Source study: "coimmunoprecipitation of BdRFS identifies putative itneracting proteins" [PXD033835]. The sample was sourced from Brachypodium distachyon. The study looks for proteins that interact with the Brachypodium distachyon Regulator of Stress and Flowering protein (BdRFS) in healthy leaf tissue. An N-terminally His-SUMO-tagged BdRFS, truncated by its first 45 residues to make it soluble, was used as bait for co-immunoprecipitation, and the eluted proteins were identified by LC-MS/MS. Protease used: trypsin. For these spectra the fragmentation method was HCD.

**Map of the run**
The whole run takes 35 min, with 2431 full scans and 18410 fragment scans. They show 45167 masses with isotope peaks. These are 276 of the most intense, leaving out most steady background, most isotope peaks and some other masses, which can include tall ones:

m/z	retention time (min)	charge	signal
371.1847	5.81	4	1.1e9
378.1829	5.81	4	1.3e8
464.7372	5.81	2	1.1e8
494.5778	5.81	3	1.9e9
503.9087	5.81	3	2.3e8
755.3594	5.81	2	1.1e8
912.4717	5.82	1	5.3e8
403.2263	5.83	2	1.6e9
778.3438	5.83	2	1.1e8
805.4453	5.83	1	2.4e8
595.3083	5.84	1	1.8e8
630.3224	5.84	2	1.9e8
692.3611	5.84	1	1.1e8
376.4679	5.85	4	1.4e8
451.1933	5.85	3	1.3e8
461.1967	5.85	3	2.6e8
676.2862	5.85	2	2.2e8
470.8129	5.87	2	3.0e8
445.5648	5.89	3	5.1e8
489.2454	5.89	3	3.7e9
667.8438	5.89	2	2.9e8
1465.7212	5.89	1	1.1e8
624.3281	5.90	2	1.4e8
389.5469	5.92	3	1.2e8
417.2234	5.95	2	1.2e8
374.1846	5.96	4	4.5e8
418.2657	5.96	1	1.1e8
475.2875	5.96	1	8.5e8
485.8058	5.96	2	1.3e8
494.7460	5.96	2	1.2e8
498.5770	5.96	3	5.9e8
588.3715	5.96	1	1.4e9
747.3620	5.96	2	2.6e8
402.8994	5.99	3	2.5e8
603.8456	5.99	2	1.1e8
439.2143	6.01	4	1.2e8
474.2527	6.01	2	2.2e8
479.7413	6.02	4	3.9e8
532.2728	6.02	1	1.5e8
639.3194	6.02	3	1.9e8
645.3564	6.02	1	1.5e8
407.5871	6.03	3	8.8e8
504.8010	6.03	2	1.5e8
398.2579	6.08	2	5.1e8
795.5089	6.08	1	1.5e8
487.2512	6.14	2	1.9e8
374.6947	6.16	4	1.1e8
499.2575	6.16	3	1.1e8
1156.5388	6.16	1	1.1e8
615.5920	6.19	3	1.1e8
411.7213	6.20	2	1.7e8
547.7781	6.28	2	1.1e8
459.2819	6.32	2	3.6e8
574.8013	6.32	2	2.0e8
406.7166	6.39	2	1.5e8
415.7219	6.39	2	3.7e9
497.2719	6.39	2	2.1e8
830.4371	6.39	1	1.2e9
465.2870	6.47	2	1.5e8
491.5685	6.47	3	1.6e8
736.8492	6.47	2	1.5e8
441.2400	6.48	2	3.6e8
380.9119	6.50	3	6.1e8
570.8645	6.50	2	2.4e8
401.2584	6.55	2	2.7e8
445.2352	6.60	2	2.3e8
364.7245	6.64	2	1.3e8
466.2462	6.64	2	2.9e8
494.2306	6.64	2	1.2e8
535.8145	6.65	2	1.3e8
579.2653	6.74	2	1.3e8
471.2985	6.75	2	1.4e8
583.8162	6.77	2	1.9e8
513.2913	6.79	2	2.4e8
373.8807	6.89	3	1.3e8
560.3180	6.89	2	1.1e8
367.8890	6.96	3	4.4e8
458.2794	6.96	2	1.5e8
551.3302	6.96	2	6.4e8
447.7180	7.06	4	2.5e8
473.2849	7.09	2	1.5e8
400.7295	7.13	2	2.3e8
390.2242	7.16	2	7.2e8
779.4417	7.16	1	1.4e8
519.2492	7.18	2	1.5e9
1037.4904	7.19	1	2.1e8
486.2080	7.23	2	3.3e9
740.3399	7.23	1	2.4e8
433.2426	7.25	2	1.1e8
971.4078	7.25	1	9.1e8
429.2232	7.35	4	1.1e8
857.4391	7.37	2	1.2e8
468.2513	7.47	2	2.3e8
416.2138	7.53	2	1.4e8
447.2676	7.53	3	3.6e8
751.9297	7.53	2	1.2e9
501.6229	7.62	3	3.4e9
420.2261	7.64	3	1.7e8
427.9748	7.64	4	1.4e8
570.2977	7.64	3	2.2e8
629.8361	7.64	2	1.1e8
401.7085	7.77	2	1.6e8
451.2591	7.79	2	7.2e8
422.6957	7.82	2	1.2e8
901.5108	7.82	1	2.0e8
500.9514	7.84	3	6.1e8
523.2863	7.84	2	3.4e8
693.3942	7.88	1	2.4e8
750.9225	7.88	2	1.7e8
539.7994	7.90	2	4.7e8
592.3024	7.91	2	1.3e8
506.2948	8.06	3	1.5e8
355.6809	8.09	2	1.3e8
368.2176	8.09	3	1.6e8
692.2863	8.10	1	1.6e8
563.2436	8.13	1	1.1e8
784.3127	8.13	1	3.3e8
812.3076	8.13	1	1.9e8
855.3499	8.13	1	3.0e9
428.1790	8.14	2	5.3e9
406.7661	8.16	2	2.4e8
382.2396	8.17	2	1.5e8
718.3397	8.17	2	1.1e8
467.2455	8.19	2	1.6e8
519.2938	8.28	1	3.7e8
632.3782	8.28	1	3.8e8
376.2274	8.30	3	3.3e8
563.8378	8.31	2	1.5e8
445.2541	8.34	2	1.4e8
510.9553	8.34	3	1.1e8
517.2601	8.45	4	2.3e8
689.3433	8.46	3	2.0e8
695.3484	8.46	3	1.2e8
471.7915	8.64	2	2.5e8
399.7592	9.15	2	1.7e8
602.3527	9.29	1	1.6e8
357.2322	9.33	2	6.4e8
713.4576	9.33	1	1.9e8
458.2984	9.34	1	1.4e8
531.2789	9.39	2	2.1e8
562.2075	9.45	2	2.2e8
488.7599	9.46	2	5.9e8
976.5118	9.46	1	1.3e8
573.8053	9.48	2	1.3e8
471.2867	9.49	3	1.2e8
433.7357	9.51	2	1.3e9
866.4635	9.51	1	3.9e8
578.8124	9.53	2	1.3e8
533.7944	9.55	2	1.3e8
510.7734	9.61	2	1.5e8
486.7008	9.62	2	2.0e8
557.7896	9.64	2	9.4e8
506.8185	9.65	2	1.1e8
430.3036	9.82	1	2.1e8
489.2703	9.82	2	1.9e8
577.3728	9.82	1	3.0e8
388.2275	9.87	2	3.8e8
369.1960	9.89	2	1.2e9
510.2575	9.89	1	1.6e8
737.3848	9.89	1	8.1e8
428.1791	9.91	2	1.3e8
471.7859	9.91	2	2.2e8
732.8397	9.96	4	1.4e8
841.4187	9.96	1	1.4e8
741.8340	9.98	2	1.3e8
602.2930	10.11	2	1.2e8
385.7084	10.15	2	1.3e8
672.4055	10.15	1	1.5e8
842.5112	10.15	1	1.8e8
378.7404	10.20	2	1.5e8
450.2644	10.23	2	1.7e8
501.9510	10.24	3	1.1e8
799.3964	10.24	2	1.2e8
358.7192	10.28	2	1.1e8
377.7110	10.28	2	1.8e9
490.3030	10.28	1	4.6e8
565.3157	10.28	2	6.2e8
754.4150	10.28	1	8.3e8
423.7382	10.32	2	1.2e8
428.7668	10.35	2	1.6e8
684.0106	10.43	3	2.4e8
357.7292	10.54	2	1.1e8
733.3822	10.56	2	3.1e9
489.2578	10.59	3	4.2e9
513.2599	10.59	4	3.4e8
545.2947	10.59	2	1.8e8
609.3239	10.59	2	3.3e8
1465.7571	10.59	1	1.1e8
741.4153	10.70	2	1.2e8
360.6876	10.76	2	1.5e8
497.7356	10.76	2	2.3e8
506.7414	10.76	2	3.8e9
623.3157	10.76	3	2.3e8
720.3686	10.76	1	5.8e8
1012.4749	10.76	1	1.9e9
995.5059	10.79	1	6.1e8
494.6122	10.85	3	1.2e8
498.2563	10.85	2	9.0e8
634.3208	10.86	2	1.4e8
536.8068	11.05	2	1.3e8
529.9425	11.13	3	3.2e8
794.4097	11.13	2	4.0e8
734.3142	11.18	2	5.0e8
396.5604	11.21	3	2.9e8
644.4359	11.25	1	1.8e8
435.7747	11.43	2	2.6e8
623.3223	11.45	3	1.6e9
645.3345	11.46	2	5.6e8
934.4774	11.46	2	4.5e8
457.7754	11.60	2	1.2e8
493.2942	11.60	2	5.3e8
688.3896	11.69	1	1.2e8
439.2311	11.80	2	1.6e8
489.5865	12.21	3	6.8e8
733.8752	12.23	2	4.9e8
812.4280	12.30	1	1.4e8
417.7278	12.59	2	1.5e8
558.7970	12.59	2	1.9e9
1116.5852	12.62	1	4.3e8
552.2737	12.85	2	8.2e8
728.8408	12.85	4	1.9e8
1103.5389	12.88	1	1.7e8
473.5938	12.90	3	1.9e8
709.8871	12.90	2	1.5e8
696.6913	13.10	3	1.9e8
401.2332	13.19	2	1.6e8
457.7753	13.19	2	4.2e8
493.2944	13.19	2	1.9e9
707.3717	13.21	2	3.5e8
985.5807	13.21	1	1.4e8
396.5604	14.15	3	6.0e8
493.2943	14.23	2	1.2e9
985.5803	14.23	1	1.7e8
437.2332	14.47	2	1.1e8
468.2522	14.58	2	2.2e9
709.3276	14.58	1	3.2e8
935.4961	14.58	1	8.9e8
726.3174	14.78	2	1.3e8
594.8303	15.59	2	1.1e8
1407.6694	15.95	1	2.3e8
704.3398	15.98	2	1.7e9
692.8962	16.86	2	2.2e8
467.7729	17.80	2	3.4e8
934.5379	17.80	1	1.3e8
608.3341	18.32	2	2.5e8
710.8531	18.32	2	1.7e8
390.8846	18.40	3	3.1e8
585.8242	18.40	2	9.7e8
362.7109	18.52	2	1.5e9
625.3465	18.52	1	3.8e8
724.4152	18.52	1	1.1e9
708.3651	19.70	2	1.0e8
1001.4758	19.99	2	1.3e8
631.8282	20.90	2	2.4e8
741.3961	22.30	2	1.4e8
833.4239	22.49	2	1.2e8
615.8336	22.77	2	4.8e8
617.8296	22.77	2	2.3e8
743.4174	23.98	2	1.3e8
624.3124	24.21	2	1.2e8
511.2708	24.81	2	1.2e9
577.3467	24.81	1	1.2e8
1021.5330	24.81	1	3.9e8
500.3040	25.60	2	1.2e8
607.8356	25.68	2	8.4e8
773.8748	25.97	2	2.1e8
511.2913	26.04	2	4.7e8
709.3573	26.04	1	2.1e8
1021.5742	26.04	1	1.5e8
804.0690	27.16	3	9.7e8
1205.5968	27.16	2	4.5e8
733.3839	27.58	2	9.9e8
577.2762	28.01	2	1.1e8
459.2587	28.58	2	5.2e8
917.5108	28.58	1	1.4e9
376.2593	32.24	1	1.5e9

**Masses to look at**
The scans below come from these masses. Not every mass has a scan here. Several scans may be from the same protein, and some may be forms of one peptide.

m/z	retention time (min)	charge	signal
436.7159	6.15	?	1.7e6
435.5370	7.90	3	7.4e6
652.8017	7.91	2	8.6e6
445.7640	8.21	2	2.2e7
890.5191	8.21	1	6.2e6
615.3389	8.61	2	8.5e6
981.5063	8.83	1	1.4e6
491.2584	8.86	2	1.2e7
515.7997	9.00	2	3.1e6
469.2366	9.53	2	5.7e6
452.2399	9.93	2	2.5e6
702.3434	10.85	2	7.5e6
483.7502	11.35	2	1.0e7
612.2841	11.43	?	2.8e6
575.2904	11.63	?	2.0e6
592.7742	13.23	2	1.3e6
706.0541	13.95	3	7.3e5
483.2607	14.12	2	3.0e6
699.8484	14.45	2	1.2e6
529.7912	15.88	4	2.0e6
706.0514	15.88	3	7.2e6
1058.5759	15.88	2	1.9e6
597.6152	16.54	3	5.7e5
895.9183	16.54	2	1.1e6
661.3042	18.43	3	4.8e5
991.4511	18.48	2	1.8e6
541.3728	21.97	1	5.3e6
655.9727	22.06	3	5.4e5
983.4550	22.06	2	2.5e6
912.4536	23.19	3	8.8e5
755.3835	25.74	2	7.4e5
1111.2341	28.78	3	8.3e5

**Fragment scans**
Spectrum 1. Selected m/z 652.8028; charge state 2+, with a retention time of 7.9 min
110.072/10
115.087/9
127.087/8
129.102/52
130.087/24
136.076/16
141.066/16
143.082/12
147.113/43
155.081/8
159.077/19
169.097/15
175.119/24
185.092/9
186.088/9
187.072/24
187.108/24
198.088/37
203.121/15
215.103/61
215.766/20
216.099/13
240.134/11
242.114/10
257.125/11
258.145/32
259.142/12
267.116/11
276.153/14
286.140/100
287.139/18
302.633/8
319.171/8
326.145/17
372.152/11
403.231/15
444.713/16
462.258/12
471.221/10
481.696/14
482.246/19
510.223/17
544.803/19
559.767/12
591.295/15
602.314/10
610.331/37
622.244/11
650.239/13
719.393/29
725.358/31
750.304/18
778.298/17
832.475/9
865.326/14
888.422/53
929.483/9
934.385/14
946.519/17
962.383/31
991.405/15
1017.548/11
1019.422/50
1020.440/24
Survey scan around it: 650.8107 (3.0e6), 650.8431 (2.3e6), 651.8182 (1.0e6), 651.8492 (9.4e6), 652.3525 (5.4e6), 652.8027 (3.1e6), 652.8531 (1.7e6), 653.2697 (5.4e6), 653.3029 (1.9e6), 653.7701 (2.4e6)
Possible identities:
  ADVMYDKYSGR (almost certain)
Protein: Small ribosomal subunit protein cS22 (LOC100825966, A0A0Q3ETT0)
Identified fragments: y1 +R 175.119, y3 +SG 319.171, y5 +KY 610.331, y6 +D 725.358, y7 +Y 888.422, y7^2 444.713, y9^2 +VM 559.767, b2 +AD 187.072, b3 +V 286.140, a2 159.077, a3 258.145, Imm-Y 136.076

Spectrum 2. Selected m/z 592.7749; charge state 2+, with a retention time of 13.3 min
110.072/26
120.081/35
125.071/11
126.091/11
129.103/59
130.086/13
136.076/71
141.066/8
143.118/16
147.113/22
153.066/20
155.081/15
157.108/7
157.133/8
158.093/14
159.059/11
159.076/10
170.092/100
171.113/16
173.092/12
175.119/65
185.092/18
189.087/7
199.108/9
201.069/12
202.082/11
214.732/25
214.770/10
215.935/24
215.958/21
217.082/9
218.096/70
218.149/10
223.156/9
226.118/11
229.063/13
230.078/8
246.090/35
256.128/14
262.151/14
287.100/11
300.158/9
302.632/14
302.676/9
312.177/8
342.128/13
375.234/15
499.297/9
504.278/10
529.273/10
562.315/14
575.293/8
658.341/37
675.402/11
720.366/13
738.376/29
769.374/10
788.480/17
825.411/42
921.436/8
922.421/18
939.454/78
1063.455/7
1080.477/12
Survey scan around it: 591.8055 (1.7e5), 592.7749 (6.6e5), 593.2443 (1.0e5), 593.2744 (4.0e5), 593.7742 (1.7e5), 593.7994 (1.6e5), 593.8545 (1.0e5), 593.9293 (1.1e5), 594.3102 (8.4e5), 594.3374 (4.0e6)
Possible identities:
  NMNSFSEISR (almost certain)
Protein: Glutamyl-tRNA(Gln) amidotransferase subunit B, chloroplastic/mitochondrial (LOC100835563, I1ILA4)
Identified fragments: y1 +R 175.119, y2 +S 262.151, y3 +I 375.234, y4 +E 504.278, y6 +FS 738.376, y7 +S 825.411, y8 +N 939.454, b2 +NM 246.090, y1-H2O 157.108, y1-NH3 158.093, y6-H2O 720.366, y8-H2O 921.436, y8-NH3 922.421, b2-NH3 229.063, a2 218.096, Imm-F 120.081

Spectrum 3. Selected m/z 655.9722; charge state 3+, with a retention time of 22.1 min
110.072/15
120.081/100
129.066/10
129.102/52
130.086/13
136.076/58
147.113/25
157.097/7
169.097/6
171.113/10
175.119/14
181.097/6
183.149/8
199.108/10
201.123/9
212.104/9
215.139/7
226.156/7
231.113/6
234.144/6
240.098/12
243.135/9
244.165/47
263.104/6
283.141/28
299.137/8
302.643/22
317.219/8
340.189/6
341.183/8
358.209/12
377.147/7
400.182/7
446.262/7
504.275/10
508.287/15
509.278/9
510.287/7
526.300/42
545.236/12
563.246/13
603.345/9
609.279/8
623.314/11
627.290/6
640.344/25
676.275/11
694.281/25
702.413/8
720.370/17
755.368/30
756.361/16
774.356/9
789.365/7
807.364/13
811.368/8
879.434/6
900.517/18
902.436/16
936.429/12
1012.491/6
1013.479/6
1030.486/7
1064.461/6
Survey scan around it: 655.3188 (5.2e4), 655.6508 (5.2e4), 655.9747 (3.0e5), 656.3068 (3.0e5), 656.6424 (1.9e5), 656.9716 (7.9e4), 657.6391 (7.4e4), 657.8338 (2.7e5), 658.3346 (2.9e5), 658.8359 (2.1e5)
Possible identities:
  TPNSYMLEQFDNPANPK (almost certain)
Protein: Cysteine synthase (LOC100839817, I1HC84)
Identified fragments: y1 +K 147.113, y2 +P 244.165, y3 +N 358.209, y5 +PA 526.300, y6 +N 640.344, y7 +D 755.368, y8 +F 902.436, y9 +Q 1030.486, b2 +TP 199.108, b4 +NS 400.182, b5 +Y 563.246, b6 +M 694.281, b7 +L 807.364, y1-H2O 129.102, y1-NH3 130.086, y2-H2O 226.156, y3-NH3 341.183, y6-NH3 623.314, y9-H2O 1012.491, b2-H2O 181.097, b5-H2O 545.236, b6-H2O 676.275, b7-H2O 789.365, a2 171.113, internal PA 169.097, internal PN 212.104, internal LE-CO 215.139, internal LE 243.135, internal FD 263.104, internal NPA 283.141, internal PNS 299.137, internal FDN 377.147, Imm-F 120.081, Imm-Y 136.076

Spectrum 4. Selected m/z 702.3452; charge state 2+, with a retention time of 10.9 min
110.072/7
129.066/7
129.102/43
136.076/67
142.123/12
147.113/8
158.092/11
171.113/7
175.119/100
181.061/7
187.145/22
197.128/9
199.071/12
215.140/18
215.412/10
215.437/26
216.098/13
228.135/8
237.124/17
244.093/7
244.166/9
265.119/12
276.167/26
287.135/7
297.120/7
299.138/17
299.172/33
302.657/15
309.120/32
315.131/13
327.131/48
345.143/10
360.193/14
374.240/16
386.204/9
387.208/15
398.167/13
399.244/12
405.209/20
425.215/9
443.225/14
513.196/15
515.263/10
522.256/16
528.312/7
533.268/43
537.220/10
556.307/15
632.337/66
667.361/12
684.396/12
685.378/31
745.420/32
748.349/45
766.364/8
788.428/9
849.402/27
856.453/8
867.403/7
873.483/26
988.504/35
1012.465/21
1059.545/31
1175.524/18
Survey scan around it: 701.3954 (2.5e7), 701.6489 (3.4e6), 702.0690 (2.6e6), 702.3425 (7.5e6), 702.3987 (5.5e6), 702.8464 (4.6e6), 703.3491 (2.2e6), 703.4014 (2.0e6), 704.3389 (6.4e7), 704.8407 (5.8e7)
Possible identities:
  ESQADQIVQETR (almost certain)
Protein: Glutamyl-tRNA(Gln) amidotransferase subunit B, chloroplastic/mitochondrial (LOC100835563, I1ILA4)
Identified fragments: y1 +R 175.119, y2 +T 276.167, y3 +E 405.209, y4 +Q 533.268, y5 +V 632.337, y6 +I 745.420, y7 +Q 873.483, y8 +D 988.504, y9 +A 1059.545, b3 +ESQ 345.143, y1-NH3 158.092, y4-H2O 515.263, y7-NH3 856.453, b2-H2O 199.071, b3-H2O 327.131, b4-H2O 398.167, b5-H2O 513.196, internal SQA 287.135, internal QAD 315.131

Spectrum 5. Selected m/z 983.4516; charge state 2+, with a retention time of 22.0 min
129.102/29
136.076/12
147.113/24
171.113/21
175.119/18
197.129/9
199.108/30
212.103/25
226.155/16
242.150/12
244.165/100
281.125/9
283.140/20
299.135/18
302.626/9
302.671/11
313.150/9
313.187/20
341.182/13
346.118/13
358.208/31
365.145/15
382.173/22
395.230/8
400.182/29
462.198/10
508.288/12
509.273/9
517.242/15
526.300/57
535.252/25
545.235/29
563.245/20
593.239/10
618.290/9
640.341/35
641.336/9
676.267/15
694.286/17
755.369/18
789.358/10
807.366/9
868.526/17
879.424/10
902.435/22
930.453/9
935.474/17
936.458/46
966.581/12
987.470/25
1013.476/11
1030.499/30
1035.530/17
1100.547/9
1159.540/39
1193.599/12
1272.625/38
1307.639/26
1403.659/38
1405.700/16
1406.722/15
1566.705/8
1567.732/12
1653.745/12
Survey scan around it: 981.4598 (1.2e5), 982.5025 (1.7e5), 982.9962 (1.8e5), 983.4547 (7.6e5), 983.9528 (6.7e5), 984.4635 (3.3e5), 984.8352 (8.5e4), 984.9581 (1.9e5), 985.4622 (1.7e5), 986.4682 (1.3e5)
Same neutral mass as scan 3, in a different charge state and at about the same time. The peaks in common include scan 3's y1, y2, y3, y5, y6, y7, y8 and y9.
Possible identities:
  TPNSYMLEQFDNPANPK (almost certain)
Protein: Cysteine synthase (LOC100839817, I1HC84)
Identified fragments: y1 +K 147.113, y2 +P 244.165, y3 +N 358.208, y5 +PA 526.300, y6 +N 640.341, y7 +D 755.369, y8 +F 902.435, y9 +Q 1030.499, y10 +E 1159.540, y11 +L 1272.625, y12 +M 1403.659, y14 +SY 1653.745, b2 +TP 199.108, b3 +N 313.150, b4 +S 400.182, b5 +Y 563.245, b6 +M 694.286, b7 +L 807.366, y1-H2O 129.102, y2-H2O 226.155, y3-NH3 341.182, y5-NH3 509.273, y9-NH3 1013.476, b4-H2O 382.173, b5-H2O 545.235, b7-H2O 789.358, a2 171.113, a5 535.252, internal PN 212.103, internal PNS-H2O 281.125, internal NPA 283.140, internal PNS 299.135, internal NSY 365.145, internal PNSY 462.198, internal PNSYM 593.239, Imm-Y 136.076

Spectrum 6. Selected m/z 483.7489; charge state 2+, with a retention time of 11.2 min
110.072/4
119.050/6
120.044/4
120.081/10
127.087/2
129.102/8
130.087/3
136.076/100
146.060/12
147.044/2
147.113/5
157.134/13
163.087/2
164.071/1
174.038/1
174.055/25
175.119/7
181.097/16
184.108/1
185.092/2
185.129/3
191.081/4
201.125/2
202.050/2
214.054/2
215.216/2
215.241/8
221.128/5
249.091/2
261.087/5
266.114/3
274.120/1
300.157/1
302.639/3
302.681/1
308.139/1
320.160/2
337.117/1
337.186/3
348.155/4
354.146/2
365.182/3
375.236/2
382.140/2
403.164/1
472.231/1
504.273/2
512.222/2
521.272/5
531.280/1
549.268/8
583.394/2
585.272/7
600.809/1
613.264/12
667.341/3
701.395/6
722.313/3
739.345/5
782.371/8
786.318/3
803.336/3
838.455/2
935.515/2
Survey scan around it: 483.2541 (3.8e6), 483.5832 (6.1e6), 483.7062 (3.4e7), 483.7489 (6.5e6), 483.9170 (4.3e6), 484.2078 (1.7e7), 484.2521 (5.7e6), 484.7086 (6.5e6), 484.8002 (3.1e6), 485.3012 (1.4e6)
Possible identities:
  AIDYEISR (highly likely)
Protein: Glutamyl-tRNA(Gln) amidotransferase subunit B, chloroplastic/mitochondrial (LOC100835563, I1ILA4)
Identified fragments: y1 +R 175.119, y3 +IS 375.236, y5 +YE 667.341, y6 +D 782.371, b2 +AI 185.129, b3 +D 300.157, a2 157.134, Imm-Y 136.076

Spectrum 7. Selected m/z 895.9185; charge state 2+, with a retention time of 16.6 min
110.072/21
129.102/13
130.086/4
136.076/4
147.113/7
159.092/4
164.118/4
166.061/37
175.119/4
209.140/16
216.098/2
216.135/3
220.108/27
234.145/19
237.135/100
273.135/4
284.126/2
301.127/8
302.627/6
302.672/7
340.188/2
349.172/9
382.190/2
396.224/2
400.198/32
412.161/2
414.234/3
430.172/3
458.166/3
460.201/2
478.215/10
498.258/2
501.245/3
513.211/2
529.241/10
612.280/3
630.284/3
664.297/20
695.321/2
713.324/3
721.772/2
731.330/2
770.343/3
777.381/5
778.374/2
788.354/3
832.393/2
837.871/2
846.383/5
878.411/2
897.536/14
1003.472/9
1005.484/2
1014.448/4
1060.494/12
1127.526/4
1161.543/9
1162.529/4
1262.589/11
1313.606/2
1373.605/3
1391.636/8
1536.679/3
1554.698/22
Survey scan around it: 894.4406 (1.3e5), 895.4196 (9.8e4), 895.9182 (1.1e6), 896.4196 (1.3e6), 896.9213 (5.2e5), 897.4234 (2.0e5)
Possible identities:
  VHYETTGPEIWEDSK (almost certain)
Protein: Cysteine synthase (LOC100839817, I1HC84)
Identified fragments: y1 +K 147.113, y2 +S 234.145, y3 +D 349.172, y4 +E 478.215, y5 +W 664.297, y6 +I 777.381, y8 +PE 1003.472, y9 +G 1060.494, y10 +T 1161.543, y11 +T 1262.589, y12 +E 1391.636, y13 +Y 1554.698, y14^2 +H 846.383, b2 +VH 237.135, b3 +Y 400.198, b4 +E 529.241, b5 +T 630.284, b6 +T 731.330, b7 +G 788.354, b9 +PE 1014.448, b10 +I 1127.526, b11 +W 1313.606, y1-H2O 129.102, y1-NH3 130.086, y2-H2O 216.135, y4-H2O 460.201, y12-H2O 1373.605, y13-H2O 1536.679, y14-NH3^2 837.871, b3-H2O 382.190, b5-H2O 612.280, b6-H2O 713.324, b7-H2O 770.343, a2 209.140, a4 501.245, internal HY-CO 273.135, internal GPE 284.126, internal HY 301.127, internal PEI 340.188, internal HYE-H2O 412.161, internal HYE 430.172, Imm-H 110.072, Imm-Y 136.076, Imm-W 159.092

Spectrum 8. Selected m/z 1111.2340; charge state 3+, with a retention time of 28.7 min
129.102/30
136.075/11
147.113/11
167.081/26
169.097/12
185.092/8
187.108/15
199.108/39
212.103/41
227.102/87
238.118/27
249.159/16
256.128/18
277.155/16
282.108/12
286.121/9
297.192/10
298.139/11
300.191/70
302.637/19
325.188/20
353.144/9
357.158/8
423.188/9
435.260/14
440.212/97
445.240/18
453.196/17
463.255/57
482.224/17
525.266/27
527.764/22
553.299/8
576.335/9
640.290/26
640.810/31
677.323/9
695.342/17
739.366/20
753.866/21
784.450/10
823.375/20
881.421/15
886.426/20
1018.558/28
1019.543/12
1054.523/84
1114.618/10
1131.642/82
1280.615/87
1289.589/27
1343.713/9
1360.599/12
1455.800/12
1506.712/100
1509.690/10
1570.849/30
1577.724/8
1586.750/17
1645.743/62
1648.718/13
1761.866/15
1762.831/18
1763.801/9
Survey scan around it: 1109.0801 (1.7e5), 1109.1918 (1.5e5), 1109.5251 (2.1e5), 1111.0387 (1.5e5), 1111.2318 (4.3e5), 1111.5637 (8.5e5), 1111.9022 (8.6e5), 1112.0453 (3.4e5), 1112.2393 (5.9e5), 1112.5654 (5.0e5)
Possible identities:
  IKVNVTESFLPNIDPSAPEPEPAFVDSQYK (highly likely)
Protein: Small ribosomal subunit protein cS22 (LOC100825966, A0A0Q3ETT0)
Identified fragments: y1 +K 147.113, y4 +SQY 525.266, y5 +D 640.290, y6 +V 739.366, y7 +F 886.426, y9 +PA 1054.523, y9^2 527.764, y11 +PE 1280.615, y11^2 640.810, y13 +PE 1506.712, y13^2 753.866, y16^2 +PSA 881.421, b7 784.450, b9 +SF 1018.558, b10 +L 1131.642, b13 +PNI 1455.800, b14 +D 1570.849, y1-H2O 129.102, b10-NH3 1114.618, internal PS-H2O 167.081, internal AP 169.097, internal PS 185.092, internal PE-CO 199.108, internal PN 212.103, internal PE 227.102, internal PSA-H2O 238.118, internal PSA 256.128, internal APE 298.139, internal LPN 325.188, internal PNID 440.212, internal PEPE 453.196, internal PSAPE 482.224, Imm-Y 136.075

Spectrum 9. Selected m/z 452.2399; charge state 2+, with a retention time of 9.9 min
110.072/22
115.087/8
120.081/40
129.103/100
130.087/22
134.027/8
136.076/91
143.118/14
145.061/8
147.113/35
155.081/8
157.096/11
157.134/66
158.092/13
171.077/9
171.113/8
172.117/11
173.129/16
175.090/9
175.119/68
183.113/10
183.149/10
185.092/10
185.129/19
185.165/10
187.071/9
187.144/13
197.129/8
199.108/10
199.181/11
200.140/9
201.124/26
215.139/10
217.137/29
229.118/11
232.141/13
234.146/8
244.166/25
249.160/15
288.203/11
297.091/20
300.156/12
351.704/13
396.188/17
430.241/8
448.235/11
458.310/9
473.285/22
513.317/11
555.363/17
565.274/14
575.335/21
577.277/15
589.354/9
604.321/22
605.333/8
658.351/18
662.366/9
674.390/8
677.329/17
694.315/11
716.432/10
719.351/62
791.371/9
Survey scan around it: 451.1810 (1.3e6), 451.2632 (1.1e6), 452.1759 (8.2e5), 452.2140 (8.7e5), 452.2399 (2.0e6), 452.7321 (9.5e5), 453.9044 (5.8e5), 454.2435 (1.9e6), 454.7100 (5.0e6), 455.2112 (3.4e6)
Possible identities:
  ALDMAQVR (about even)
Protein: beta-ketoacyl-[acyl-carrier-protein] synthase III (LOC100823947, I1J2H0), if the peptide is right
Identified fragments: y1 +R 175.119, y4 +AQV 473.285, y5 +M 604.321, y6 +D 719.351, b2 +AL 185.129, b3 +D 300.156, y1-NH3 158.092, a2 157.134

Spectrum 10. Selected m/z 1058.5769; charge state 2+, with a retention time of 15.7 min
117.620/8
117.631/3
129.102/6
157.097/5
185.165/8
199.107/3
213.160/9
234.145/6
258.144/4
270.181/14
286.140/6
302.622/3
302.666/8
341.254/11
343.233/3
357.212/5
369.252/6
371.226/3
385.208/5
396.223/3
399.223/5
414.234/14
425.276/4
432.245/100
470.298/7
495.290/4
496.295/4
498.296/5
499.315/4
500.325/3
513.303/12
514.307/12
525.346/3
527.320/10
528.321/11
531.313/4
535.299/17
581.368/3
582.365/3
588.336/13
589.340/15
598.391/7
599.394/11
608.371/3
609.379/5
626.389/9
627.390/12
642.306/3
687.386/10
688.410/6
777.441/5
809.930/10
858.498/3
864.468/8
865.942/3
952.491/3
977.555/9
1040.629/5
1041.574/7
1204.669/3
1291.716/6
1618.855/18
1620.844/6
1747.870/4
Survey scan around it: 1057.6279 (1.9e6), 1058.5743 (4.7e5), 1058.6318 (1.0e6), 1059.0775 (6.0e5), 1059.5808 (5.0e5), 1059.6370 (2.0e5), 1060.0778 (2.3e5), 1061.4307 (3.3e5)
Possible identities:
  VIGVEPTESNILSGGKPGPHK (almost certain)
Protein: Cysteine synthase (LOC100839817, I1HC84)
Identified fragments: y5 535.299, y8 +GGK 777.441, y9 +S 864.468, y10 +L 977.555, y12 +NI 1204.669, y13 +S 1291.716, y16 +PTE 1618.855, y16^2 809.930, y19^2 +GVE 952.491, b2 +VI 213.160, b3 +G 270.181, b4 +V 369.252, b5 +E 498.296, y1-H2O 129.102, y17-NH3^2 865.942, a2 185.165, a4 341.254, a5 470.298, internal LSG 258.144, internal GVE 286.140, internal ILSG 371.226, internal IGVE 399.223, internal PTESNI 642.306

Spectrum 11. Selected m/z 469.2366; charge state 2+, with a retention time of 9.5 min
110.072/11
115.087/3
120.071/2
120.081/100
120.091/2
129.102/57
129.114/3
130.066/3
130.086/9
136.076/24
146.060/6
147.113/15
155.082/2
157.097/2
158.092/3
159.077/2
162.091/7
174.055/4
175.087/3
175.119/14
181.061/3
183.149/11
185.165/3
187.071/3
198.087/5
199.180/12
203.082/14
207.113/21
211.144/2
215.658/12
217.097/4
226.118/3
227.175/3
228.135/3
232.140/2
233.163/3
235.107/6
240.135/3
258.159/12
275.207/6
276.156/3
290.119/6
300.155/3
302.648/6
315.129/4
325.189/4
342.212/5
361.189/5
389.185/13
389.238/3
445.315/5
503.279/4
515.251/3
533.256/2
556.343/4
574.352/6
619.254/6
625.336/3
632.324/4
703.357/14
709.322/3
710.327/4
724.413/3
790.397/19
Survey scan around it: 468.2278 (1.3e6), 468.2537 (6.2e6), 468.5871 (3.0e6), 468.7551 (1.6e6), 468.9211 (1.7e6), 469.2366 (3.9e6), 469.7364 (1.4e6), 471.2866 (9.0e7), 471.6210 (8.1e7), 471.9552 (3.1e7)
Possible identities:
  FSAENLEK (almost certain)
Protein: NADP-dependent oxidoreductase domain-containing protein (LOC100830322, I1HPG2)
Identified fragments: y1 +K 147.113, y2 +E 276.156, y3 +L 389.238, y4 +N 503.279, y5 +E 632.324, y6 +A 703.357, y7 +S 790.397, b2 +FS 235.107, y1-H2O 129.102, y1-NH3 130.086, b2-H2O 217.097, a2 207.113, internal AEN 315.129, Imm-F 120.081

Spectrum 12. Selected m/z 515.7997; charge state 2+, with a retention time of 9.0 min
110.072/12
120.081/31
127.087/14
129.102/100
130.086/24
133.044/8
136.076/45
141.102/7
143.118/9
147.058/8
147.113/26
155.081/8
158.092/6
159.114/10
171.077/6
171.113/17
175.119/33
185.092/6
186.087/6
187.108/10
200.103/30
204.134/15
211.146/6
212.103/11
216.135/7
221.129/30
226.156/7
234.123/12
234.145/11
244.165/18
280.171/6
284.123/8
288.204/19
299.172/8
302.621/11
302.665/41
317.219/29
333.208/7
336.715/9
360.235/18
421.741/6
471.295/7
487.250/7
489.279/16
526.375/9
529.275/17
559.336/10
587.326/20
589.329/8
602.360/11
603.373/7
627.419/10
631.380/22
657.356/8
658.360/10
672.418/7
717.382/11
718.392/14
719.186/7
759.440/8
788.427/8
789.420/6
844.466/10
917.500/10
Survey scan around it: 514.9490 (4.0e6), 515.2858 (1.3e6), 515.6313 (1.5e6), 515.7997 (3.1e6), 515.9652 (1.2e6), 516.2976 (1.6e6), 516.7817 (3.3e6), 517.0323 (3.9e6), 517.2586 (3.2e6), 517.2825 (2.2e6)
Possible identities:
  LGTQGLQVSK (highly likely)
Protein: NADP-dependent oxidoreductase domain-containing protein (LOC100830322, I1HPG2)
Identified fragments: y1 +K 147.113, y2 +S 234.145, y3 +V 333.208, y6 +GLQ 631.380, y7 +Q 759.440, y9 +GT 917.500, b2 +LG 171.113, y1-H2O 129.102, y1-NH3 130.086, y2-H2O 216.135, y8-H2O^2 421.741, a2 143.118, a3 244.165
Probable co-eluting peptide: KSVGDLGPADLEGKR, charge 3, m/z 514.61; its peaks: y1 175.119, y3 360.235, b5 487.250, y4 489.279, y5 602.360, b7 657.356, y7 788.427

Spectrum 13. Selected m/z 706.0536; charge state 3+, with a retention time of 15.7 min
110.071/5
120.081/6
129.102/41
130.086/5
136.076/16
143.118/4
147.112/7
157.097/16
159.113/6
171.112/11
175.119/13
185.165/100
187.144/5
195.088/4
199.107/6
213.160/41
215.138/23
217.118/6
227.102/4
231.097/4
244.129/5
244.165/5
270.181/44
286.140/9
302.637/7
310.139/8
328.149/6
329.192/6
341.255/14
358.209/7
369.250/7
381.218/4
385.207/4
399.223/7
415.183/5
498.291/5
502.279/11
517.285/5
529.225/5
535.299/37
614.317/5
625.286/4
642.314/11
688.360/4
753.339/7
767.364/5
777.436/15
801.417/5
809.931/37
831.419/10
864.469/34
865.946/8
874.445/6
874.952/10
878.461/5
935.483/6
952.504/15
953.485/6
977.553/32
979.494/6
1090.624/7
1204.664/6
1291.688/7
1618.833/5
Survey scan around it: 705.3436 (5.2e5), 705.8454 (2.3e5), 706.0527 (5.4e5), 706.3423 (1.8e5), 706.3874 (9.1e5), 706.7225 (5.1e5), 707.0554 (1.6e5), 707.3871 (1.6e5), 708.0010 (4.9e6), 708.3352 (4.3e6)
The same neutral mass as scan 10, at another charge and at about the same time. The peaks in common include scan 10's b4, b5, y5, y8, y9, y10, y16^2 and y19^2.
Possible identities:
  VIGVEPTESNILSGGKPGPHK (almost certain)
Protein: Cysteine synthase (LOC100839817, I1HC84)
Identified fragments: y1 +K 147.112, y5 535.299, y8 +GGK 777.436, y9 +S 864.469, y10 +L 977.553, y16^2 809.931, y17^2 +E 874.445, y19^2 +GV 952.504, b2 +VI 213.160, b3 +G 270.181, b4 +V 369.250, b5 +E 498.291, y1-H2O 129.102, y1-NH3 130.086, y16-NH3^2 801.417, y17-NH3^2 865.946, a2 185.165, a4 341.255, internal IG-CO 143.118, internal GV 157.097, internal IG 171.112, internal PT 199.107, internal EP 227.102, internal TE 231.097, internal GVE 286.140, internal EPT-H2O 310.139, internal EPT 328.149, internal IGVE 399.223, internal PTES 415.183, internal PTESN 529.225, Imm-H 110.071, y17^2 iso1 874.952

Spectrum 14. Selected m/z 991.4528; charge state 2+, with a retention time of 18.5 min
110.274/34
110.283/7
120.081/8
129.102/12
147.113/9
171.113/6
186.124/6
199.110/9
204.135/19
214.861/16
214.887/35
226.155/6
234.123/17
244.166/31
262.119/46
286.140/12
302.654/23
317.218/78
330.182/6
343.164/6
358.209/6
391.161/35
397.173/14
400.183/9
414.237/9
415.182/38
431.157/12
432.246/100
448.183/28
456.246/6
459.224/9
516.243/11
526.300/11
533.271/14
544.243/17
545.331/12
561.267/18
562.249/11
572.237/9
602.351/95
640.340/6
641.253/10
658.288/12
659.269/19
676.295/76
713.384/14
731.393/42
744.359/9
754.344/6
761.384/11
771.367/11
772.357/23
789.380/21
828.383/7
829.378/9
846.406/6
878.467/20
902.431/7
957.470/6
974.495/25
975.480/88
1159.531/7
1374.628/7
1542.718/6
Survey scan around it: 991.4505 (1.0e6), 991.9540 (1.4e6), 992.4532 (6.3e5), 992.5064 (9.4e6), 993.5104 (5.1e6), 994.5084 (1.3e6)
Against scan 3, the neutral mass is about 16.00 Da heavier. The peaks in common include scan 3's b2, b4, y1, y2, y3, y5, y6 and y8.
Possible identities:
  TPNSYM[+15.9949]LEQFDNPANPK (highly likely)
Protein: Cysteine synthase (LOC100839817, I1HC84)
Identified fragments: y1 +K 147.113, y2 +P 244.166, y3 +N 358.209, y5 +PA 526.300, y6 +N 640.340, y8 +FD 902.431, y10 +EQ 1159.531, b2 +TP 199.110, b4 +NS 400.183, y1-H2O 129.102, y2-H2O 226.155, a2 171.113, Imm-F 120.081

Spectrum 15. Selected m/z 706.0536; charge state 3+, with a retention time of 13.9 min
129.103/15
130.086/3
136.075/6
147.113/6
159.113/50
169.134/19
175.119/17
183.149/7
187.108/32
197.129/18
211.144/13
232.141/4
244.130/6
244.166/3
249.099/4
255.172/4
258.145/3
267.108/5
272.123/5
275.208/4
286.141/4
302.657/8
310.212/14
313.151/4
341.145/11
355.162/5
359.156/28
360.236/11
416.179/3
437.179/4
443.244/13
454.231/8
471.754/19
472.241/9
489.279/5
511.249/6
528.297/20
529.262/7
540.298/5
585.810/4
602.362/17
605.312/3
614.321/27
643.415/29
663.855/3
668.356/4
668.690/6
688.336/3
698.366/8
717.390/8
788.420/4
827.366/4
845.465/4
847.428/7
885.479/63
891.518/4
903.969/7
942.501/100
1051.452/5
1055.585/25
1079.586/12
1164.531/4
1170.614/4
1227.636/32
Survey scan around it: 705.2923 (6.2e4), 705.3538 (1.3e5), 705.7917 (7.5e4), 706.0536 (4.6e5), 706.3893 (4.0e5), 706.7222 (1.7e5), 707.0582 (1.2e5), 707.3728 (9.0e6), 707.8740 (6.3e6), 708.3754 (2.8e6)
Possible identities:
  IPVISNVDAQPHSDPGTIKK (highly likely)
Protein: Malonyl-CoA:ACP transacylase (MAT) domain-containing protein (LOC100821853, I1H6F4)
Identified fragments: y1 +K 147.113, y2 +K 275.208, y6 643.415, y8 +SD 845.465, y10 +PH 1079.586, y10^2 540.298, y16^2 847.428, y17^2 +I 903.969, y19^3 +PV 668.356, b2 +IP 211.144, b3 +V 310.212, y1-H2O 129.103, y1-NH3 130.086, a2 183.149, y19^3 iso1 668.690

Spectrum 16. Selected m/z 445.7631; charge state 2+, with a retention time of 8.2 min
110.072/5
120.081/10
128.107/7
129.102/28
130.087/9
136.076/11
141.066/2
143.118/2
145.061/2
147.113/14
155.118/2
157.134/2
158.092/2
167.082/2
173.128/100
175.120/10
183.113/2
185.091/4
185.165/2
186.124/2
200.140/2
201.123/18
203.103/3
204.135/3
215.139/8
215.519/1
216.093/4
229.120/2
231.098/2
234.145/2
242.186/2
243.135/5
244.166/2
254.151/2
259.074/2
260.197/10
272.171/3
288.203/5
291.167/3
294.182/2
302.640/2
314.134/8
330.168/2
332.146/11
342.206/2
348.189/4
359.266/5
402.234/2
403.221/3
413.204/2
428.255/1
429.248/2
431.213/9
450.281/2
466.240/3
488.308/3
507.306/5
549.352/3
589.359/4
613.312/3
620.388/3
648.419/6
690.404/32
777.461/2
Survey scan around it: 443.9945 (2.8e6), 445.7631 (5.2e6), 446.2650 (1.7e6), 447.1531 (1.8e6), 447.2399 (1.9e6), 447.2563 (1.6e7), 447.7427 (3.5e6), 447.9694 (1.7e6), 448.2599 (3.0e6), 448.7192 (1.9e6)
Possible identities:
  TVTTEVLK (almost certain)
Protein: Small ribosomal subunit protein cS22 (LOC100825966, A0A0Q3ETT0)
Identified fragments: y1 +K 147.113, y2 +L 260.197, y3 +V 359.266, y4 +E 488.308, y5 +T 589.359, y6 +T 690.404, b2 +TV 201.123, b4 +TT 403.221, y1-H2O 129.102, y1-NH3 130.087, y2-H2O 242.186, b2-H2O 183.113, a2 173.128, internal TT-H2O 185.091, internal TT 203.103, internal EV 229.120, internal TE 231.098, internal TTE-H2O 314.134, internal TEV 330.168, internal TTE 332.146, internal EVL 342.206, internal VTTE 431.213

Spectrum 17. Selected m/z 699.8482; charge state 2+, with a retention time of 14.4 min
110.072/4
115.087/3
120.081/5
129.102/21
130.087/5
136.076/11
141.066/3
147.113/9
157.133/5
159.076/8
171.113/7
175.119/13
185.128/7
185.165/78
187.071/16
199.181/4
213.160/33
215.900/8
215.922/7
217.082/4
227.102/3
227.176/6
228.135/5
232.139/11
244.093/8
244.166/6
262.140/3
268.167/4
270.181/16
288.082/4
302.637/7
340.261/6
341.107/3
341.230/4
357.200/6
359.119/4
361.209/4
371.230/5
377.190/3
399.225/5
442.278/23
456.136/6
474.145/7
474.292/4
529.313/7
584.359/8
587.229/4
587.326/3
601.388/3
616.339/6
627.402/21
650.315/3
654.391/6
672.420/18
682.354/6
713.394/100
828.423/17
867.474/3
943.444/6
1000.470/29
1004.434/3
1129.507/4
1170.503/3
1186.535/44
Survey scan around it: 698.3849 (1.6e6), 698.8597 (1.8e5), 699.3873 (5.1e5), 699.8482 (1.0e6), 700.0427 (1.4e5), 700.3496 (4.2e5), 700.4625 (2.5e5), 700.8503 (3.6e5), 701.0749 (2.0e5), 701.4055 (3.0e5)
Possible identities:
  VLGEGDDPSSPIGR (almost certain)
Protein: TauD/TfdA-like domain-containing protein (LOC100843245, A0A0Q3JXA9)
Identified fragments: y1 +R 175.119, y2 +G 232.139, y4 +PI 442.278, y5 +S 529.313, y6 +S 616.339, y7 +P 713.394, y7^2 357.200, y8 +D 828.423, y9 +D 943.444, y10 +G 1000.470, y11 +E 1129.507, y12 +G 1186.535, y13^2 +L 650.315, b2 +VL 213.160, b3 +G 270.181, b4 +E 399.225, a2 185.165, a4 371.230, internal GE-CO 159.076, internal LG 171.113, internal GE 187.071, internal GEG 244.093, internal PIG 268.167, internal GDD 288.082, internal GEGD 359.119

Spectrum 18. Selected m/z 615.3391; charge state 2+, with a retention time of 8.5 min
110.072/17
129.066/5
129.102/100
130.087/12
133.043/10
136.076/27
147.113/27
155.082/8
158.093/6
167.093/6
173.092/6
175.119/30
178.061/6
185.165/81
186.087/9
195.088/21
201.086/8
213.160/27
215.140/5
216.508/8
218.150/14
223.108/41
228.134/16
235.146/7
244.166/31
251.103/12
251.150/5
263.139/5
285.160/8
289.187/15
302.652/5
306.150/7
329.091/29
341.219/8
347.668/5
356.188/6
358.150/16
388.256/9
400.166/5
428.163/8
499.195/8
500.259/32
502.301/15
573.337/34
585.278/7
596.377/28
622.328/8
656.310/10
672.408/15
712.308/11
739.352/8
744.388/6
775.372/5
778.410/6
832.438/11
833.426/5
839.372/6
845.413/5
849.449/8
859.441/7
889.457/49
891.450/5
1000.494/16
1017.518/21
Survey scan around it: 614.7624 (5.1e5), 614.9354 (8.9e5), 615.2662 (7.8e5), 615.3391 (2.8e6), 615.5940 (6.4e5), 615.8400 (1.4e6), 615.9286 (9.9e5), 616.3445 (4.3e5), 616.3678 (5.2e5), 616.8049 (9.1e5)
Possible identities:
  IVQGC[+57.0215]VANVAAK (almost certain)
Protein: Cysteine synthase (LOC100839817, I1HC84)
Identified fragments: y1 +K 147.113, y2 +A 218.150, y3 +A 289.187, y4 +V 388.256, y5 +N 502.301, y6 +A 573.337, y7 +V 672.408, y8 +C[+57.0215] 832.438, y9 +G 889.457, y10 +Q 1017.518, b2 +IV 213.160, b3 +Q 341.219, y1-H2O 129.102, y1-NH3 130.087, y10-NH3 1000.494, a2 185.165, Imm-C(cam) 133.043

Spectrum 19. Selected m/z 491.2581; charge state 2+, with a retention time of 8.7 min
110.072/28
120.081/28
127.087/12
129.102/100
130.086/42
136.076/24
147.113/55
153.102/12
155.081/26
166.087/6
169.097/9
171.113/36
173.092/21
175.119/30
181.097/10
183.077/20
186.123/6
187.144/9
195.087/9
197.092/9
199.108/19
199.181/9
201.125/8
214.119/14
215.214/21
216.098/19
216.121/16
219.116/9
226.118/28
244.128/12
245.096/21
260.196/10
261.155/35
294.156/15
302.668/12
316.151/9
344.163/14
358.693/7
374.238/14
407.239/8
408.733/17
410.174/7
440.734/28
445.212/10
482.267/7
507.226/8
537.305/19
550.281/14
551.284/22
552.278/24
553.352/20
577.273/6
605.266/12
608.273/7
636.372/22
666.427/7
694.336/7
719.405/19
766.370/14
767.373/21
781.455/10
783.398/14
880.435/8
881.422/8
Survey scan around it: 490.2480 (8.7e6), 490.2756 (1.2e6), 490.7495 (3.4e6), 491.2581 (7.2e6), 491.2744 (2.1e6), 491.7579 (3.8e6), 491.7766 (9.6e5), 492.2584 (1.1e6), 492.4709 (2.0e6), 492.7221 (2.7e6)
Possible identities:
  TPM[+15.9949]VYLNK (almost certain)
Protein: Cysteine synthase (LOC100839817, I1HC84)
Identified fragments: y1 +K 147.113, y2 +N 261.155, y3 +L 374.238, y4 +Y 537.305, y5 +V 636.372, y6 +M[+15.9949] 783.398, y7^2 +P 440.734, b2 +TP 199.108, b4 +M[+15.9949]V 445.212, b5 +Y 608.273, y1-H2O 129.102, y1-NH3 130.086, y2-NH3 244.128, y6-CH4SO 719.405, y7-CH4SO^2 408.733, b2-H2O 181.097, a2 171.113, internal PM[+15.9949]V 344.163, internal M[+15.9949]VY 410.174, internal PM[+15.9949]VY 507.226, Imm-Y 136.076

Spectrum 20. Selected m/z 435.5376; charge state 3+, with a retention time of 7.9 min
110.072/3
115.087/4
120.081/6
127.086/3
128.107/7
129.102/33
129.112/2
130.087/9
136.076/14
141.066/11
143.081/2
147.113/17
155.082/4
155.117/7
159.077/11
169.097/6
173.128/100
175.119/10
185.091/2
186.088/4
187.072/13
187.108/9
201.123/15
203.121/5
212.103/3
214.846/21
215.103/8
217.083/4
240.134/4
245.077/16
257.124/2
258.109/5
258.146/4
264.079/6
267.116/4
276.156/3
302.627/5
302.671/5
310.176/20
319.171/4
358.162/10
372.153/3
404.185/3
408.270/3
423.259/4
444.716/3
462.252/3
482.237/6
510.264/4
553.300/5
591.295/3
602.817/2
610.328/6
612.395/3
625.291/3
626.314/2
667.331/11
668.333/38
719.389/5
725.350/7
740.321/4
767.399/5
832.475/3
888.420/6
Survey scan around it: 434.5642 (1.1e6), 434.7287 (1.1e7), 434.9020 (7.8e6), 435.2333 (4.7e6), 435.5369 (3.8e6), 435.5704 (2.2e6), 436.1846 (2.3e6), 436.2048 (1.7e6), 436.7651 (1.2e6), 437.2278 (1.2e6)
The same neutral mass as scan 1, at another charge and at about the same time. The peaks in common include that scan's b2, y1, y3, y5, y6, y7 and y7^2.
Possible identities:
  ADVMYDKYSGR (almost certain)
Protein: Small ribosomal subunit protein cS22 (LOC100825966, A0A0Q3ETT0)
Identified fragments: y1 +R 175.119, y3 +SG 319.171, y4 +Y 482.237, y5 +K 610.328, y6 +D 725.350, y7 +Y 888.420, y7^2 444.716, b2 +AD 187.072, a2 159.077, a3 258.146, Imm-R 129.112, Imm-Y 136.076

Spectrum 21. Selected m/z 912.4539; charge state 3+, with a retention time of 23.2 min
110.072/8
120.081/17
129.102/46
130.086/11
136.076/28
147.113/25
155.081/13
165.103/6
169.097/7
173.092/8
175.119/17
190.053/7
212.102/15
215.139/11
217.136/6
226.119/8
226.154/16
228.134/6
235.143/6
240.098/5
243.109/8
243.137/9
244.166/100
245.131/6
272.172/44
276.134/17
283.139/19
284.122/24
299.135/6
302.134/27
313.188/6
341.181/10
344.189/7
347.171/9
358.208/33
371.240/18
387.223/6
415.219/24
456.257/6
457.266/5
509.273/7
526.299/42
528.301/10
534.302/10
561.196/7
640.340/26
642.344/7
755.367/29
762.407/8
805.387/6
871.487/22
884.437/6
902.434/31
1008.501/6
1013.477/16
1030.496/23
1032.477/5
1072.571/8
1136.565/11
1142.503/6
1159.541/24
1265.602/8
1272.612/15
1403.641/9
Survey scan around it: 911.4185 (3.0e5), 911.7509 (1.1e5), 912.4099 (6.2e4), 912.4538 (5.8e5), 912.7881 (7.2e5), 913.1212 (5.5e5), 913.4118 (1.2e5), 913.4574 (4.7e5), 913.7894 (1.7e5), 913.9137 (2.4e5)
Against scan 3, the neutral mass is about 769.45 Da heavier. The peaks in common include scan 3's y1, y2, y3, y5, y6, y7, y8 and y9.
Possible identities:
  ATEILNKTPNSYMLEQFDNPANPK (almost certain)
Protein: Cysteine synthase (LOC100839817, I1HC84)
Identified fragments: y1 +K 147.113, y2 +P 244.166, y3 +N 358.208, y5 +PA 526.299, y6 +N 640.340, y7 +D 755.367, y8 +F 902.434, y9 +Q 1030.496, y10 +E 1159.541, y11 +L 1272.612, b2 +AT 173.092, b3 +E 302.134, b4 +I 415.219, b5 +L 528.301, b6 +N 642.344, b8 +KT 871.487, y1-H2O 129.102, y1-NH3 130.086, y2-H2O 226.154, y3-NH3 341.181, y5-NH3 509.273, y9-NH3 1013.477, y10-NH3 1142.503, b2-H2O 155.081, b3-H2O 284.122, a4 387.223, internal PA 169.097, internal PN 212.102, internal ML-CO 217.136, internal LN 228.134, internal ML 245.131, internal QF 276.134, internal NPA 283.139, internal PNS 299.135, internal TEIL 457.266, Imm-F 120.081, Imm-Y 136.076

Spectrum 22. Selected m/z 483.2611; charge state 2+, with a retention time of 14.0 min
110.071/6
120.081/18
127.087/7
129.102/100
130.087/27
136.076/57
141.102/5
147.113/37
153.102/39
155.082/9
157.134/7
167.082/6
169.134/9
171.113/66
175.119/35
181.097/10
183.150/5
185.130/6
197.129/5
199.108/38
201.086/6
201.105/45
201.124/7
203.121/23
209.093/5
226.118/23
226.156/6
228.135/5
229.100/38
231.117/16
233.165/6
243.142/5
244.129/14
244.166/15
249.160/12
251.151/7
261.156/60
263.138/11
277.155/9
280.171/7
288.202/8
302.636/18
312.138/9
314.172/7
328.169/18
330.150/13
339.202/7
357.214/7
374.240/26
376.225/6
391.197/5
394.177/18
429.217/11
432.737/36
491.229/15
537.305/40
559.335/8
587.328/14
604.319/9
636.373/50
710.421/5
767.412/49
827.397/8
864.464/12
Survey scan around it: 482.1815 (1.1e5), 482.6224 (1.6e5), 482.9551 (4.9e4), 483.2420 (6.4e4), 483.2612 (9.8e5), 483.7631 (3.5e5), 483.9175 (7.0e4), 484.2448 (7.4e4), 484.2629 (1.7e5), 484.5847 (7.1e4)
Against scan 19, this peptide measures about 15.99 Da lighter. The peaks in common include that scan's b2, y1, y2, y3, y4 and y5. Shifted by that mass, divided by the ion's charge: that scan's b4 to 429.217, y6 to 767.412, y7^2 to 432.737.
Possible identities:
  TPMVYLNK (almost certain)
Protein: Cysteine synthase (LOC100839817, I1HC84)
Identified fragments: y1 +K 147.113, y2 +N 261.156, y3 +L 374.240, y4 +Y 537.305, y5 +V 636.373, y6 +M 767.412, y7 +P 864.464, y7^2 432.737, b2 +TP 199.108, b3 +M 330.150, b4 +V 429.217, y1-H2O 129.102, y1-NH3 130.087, y2-NH3 244.129, y3-NH3 357.214, b2-H2O 181.097, b3-H2O 312.138, a2 171.113, internal PM-CO 201.105, internal MV-CO 203.121, internal LN 228.135, internal PM 229.100, internal MV 231.117, internal YL-CO 249.160, internal VY 263.138, internal YL 277.155, internal PMV 328.169, internal VYL 376.225, internal YLN 391.197, internal MVY 394.177, internal PMVY 491.229, internal PMVYL 604.319, Imm-Y 136.076

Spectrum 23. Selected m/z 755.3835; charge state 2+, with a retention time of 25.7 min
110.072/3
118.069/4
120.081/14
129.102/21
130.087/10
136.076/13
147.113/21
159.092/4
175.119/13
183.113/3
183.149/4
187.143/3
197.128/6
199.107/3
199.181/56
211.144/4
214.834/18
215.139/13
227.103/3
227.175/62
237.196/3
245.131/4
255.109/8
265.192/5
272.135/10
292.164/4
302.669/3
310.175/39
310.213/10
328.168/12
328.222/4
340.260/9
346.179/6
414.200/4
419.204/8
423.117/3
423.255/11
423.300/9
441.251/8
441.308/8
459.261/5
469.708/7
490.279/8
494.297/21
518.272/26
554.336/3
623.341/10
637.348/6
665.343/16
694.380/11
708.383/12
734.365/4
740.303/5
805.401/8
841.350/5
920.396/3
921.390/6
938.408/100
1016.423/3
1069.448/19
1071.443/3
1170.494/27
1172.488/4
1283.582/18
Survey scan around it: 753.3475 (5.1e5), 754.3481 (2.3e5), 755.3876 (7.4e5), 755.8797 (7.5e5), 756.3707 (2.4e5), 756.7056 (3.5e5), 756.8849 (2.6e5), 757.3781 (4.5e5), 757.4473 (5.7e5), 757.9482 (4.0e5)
Possible identities:
  LILTMPTSMSMER (almost certain)
Protein: Cysteine synthase (LOC100839817, I1HC84)
Identified fragments: y1 +R 175.119, y6 740.303, y7 +T 841.350, y8 +P 938.408, y8^2 469.708, y9 +M 1069.448, y10 +T 1170.494, y11 +L 1283.582, b2 +LI 227.175, b3 +L 340.260, b4 +T 441.308, y8-H2O 920.396, b4-H2O 423.300, b5-H2O 554.336, a2 199.181, internal LT-CO 187.143, internal LT-H2O 197.128, internal PT 199.107, internal LT 215.139, internal ILT-H2O 310.213, internal LTM-H2O 328.168, internal ILT 328.222, internal LTM 346.179, internal ILTM 459.261

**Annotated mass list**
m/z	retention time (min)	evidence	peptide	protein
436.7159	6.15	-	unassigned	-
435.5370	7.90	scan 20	ADVMYDKYSGR	Small ribosomal subunit protein cS22 (A0A0Q3ETT0)
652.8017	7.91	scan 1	ADVMYDKYSGR	Small ribosomal subunit protein cS22 (A0A0Q3ETT0)
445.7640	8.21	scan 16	TVTTEVLK	Small ribosomal subunit protein cS22 (A0A0Q3ETT0)
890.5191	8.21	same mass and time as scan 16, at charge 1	TVTTEVLK	Small ribosomal subunit protein cS22 (A0A0Q3ETT0)
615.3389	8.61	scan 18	IVQGC[+57.0215]VANVAAK	Cysteine synthase (I1HC84)
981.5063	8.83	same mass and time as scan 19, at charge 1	TPM[+15.9949]VYLNK	Cysteine synthase (I1HC84)
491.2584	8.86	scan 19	TPM[+15.9949]VYLNK	Cysteine synthase (I1HC84)
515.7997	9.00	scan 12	LGTQGLQVSK	NADP-dependent oxidoreductase domain-containing protein (I1HPG2)
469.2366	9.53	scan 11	FSAENLEK	NADP-dependent oxidoreductase domain-containing protein (I1HPG2)
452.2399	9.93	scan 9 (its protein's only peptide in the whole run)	ALDMAQVR (uncertain)	beta-ketoacyl-[acyl-carrier-protein] synthase III (I1J2H0), if the peptide is right (rests on one peptide)
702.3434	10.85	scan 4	ESQADQIVQETR	Glutamyl-tRNA(Gln) amidotransferase subunit B, chloroplastic/mitochondrial (I1ILA4)
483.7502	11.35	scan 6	AIDYEISR	Glutamyl-tRNA(Gln) amidotransferase subunit B, chloroplastic/mitochondrial (I1ILA4)
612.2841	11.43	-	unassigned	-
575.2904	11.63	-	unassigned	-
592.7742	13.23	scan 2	NMNSFSEISR	Glutamyl-tRNA(Gln) amidotransferase subunit B, chloroplastic/mitochondrial (I1ILA4)
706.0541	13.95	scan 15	IPVISNVDAQPHSDPGTIKK	Malonyl-CoA:ACP transacylase (MAT) domain-containing protein (I1H6F4)
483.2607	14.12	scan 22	TPMVYLNK	Cysteine synthase (I1HC84)
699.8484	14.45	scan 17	VLGEGDDPSSPIGR	TauD/TfdA-like domain-containing protein (A0A0Q3JXA9)
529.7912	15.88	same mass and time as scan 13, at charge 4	VIGVEPTESNILSGGKPGPHK	Cysteine synthase (I1HC84)
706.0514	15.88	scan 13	VIGVEPTESNILSGGKPGPHK	Cysteine synthase (I1HC84)
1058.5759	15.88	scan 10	VIGVEPTESNILSGGKPGPHK	Cysteine synthase (I1HC84)
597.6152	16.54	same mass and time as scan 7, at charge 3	VHYETTGPEIWEDSK	Cysteine synthase (I1HC84)
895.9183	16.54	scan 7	VHYETTGPEIWEDSK	Cysteine synthase (I1HC84)
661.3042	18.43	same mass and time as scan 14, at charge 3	TPNSYM[+15.9949]LEQFDNPANPK	Cysteine synthase (I1HC84)
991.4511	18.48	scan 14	TPNSYM[+15.9949]LEQFDNPANPK	Cysteine synthase (I1HC84)
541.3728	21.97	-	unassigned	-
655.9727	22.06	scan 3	TPNSYMLEQFDNPANPK	Cysteine synthase (I1HC84)
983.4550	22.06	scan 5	TPNSYMLEQFDNPANPK	Cysteine synthase (I1HC84)
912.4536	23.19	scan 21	ATEILNKTPNSYMLEQFDNPANPK	Cysteine synthase (I1HC84)
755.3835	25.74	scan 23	LILTMPTSMSMER	Cysteine synthase (I1HC84)
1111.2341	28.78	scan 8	IKVNVTESFLPNIDPSAPEPEPAFVDSQYK	Small ribosomal subunit protein cS22 (A0A0Q3ETT0)

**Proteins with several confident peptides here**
- Scans 1, 8, 16 and 20: 3 peptides of Small ribosomal subunit protein cS22 (LOC100825966, A0A0Q3ETT0). These scans cover residues 98-108, 140-169 and 178-185 of its 259 residues.
- Scans 2, 4 and 6: 3 peptides of Glutamyl-tRNA(Gln) amidotransferase subunit B, chloroplastic/mitochondrial (LOC100835563, I1ILA4). These scans cover residues 283-300 and 307-318 of its 547 residues.
- Scans 3, 5, 7, 10, 13, 14, 18, 19, 21, 22 and 23: 7 peptides of Cysteine synthase (LOC100839817, I1HC84). These scans cover residues 85-104, 162-174, 201-239 and 271-291 of its 391 residues.
- Scans 11 and 12: 2 peptides of NADP-dependent oxidoreductase domain-containing protein (LOC100830322, I1HPG2). These scans cover residues 12-21 and 239-246 of its 342 residues.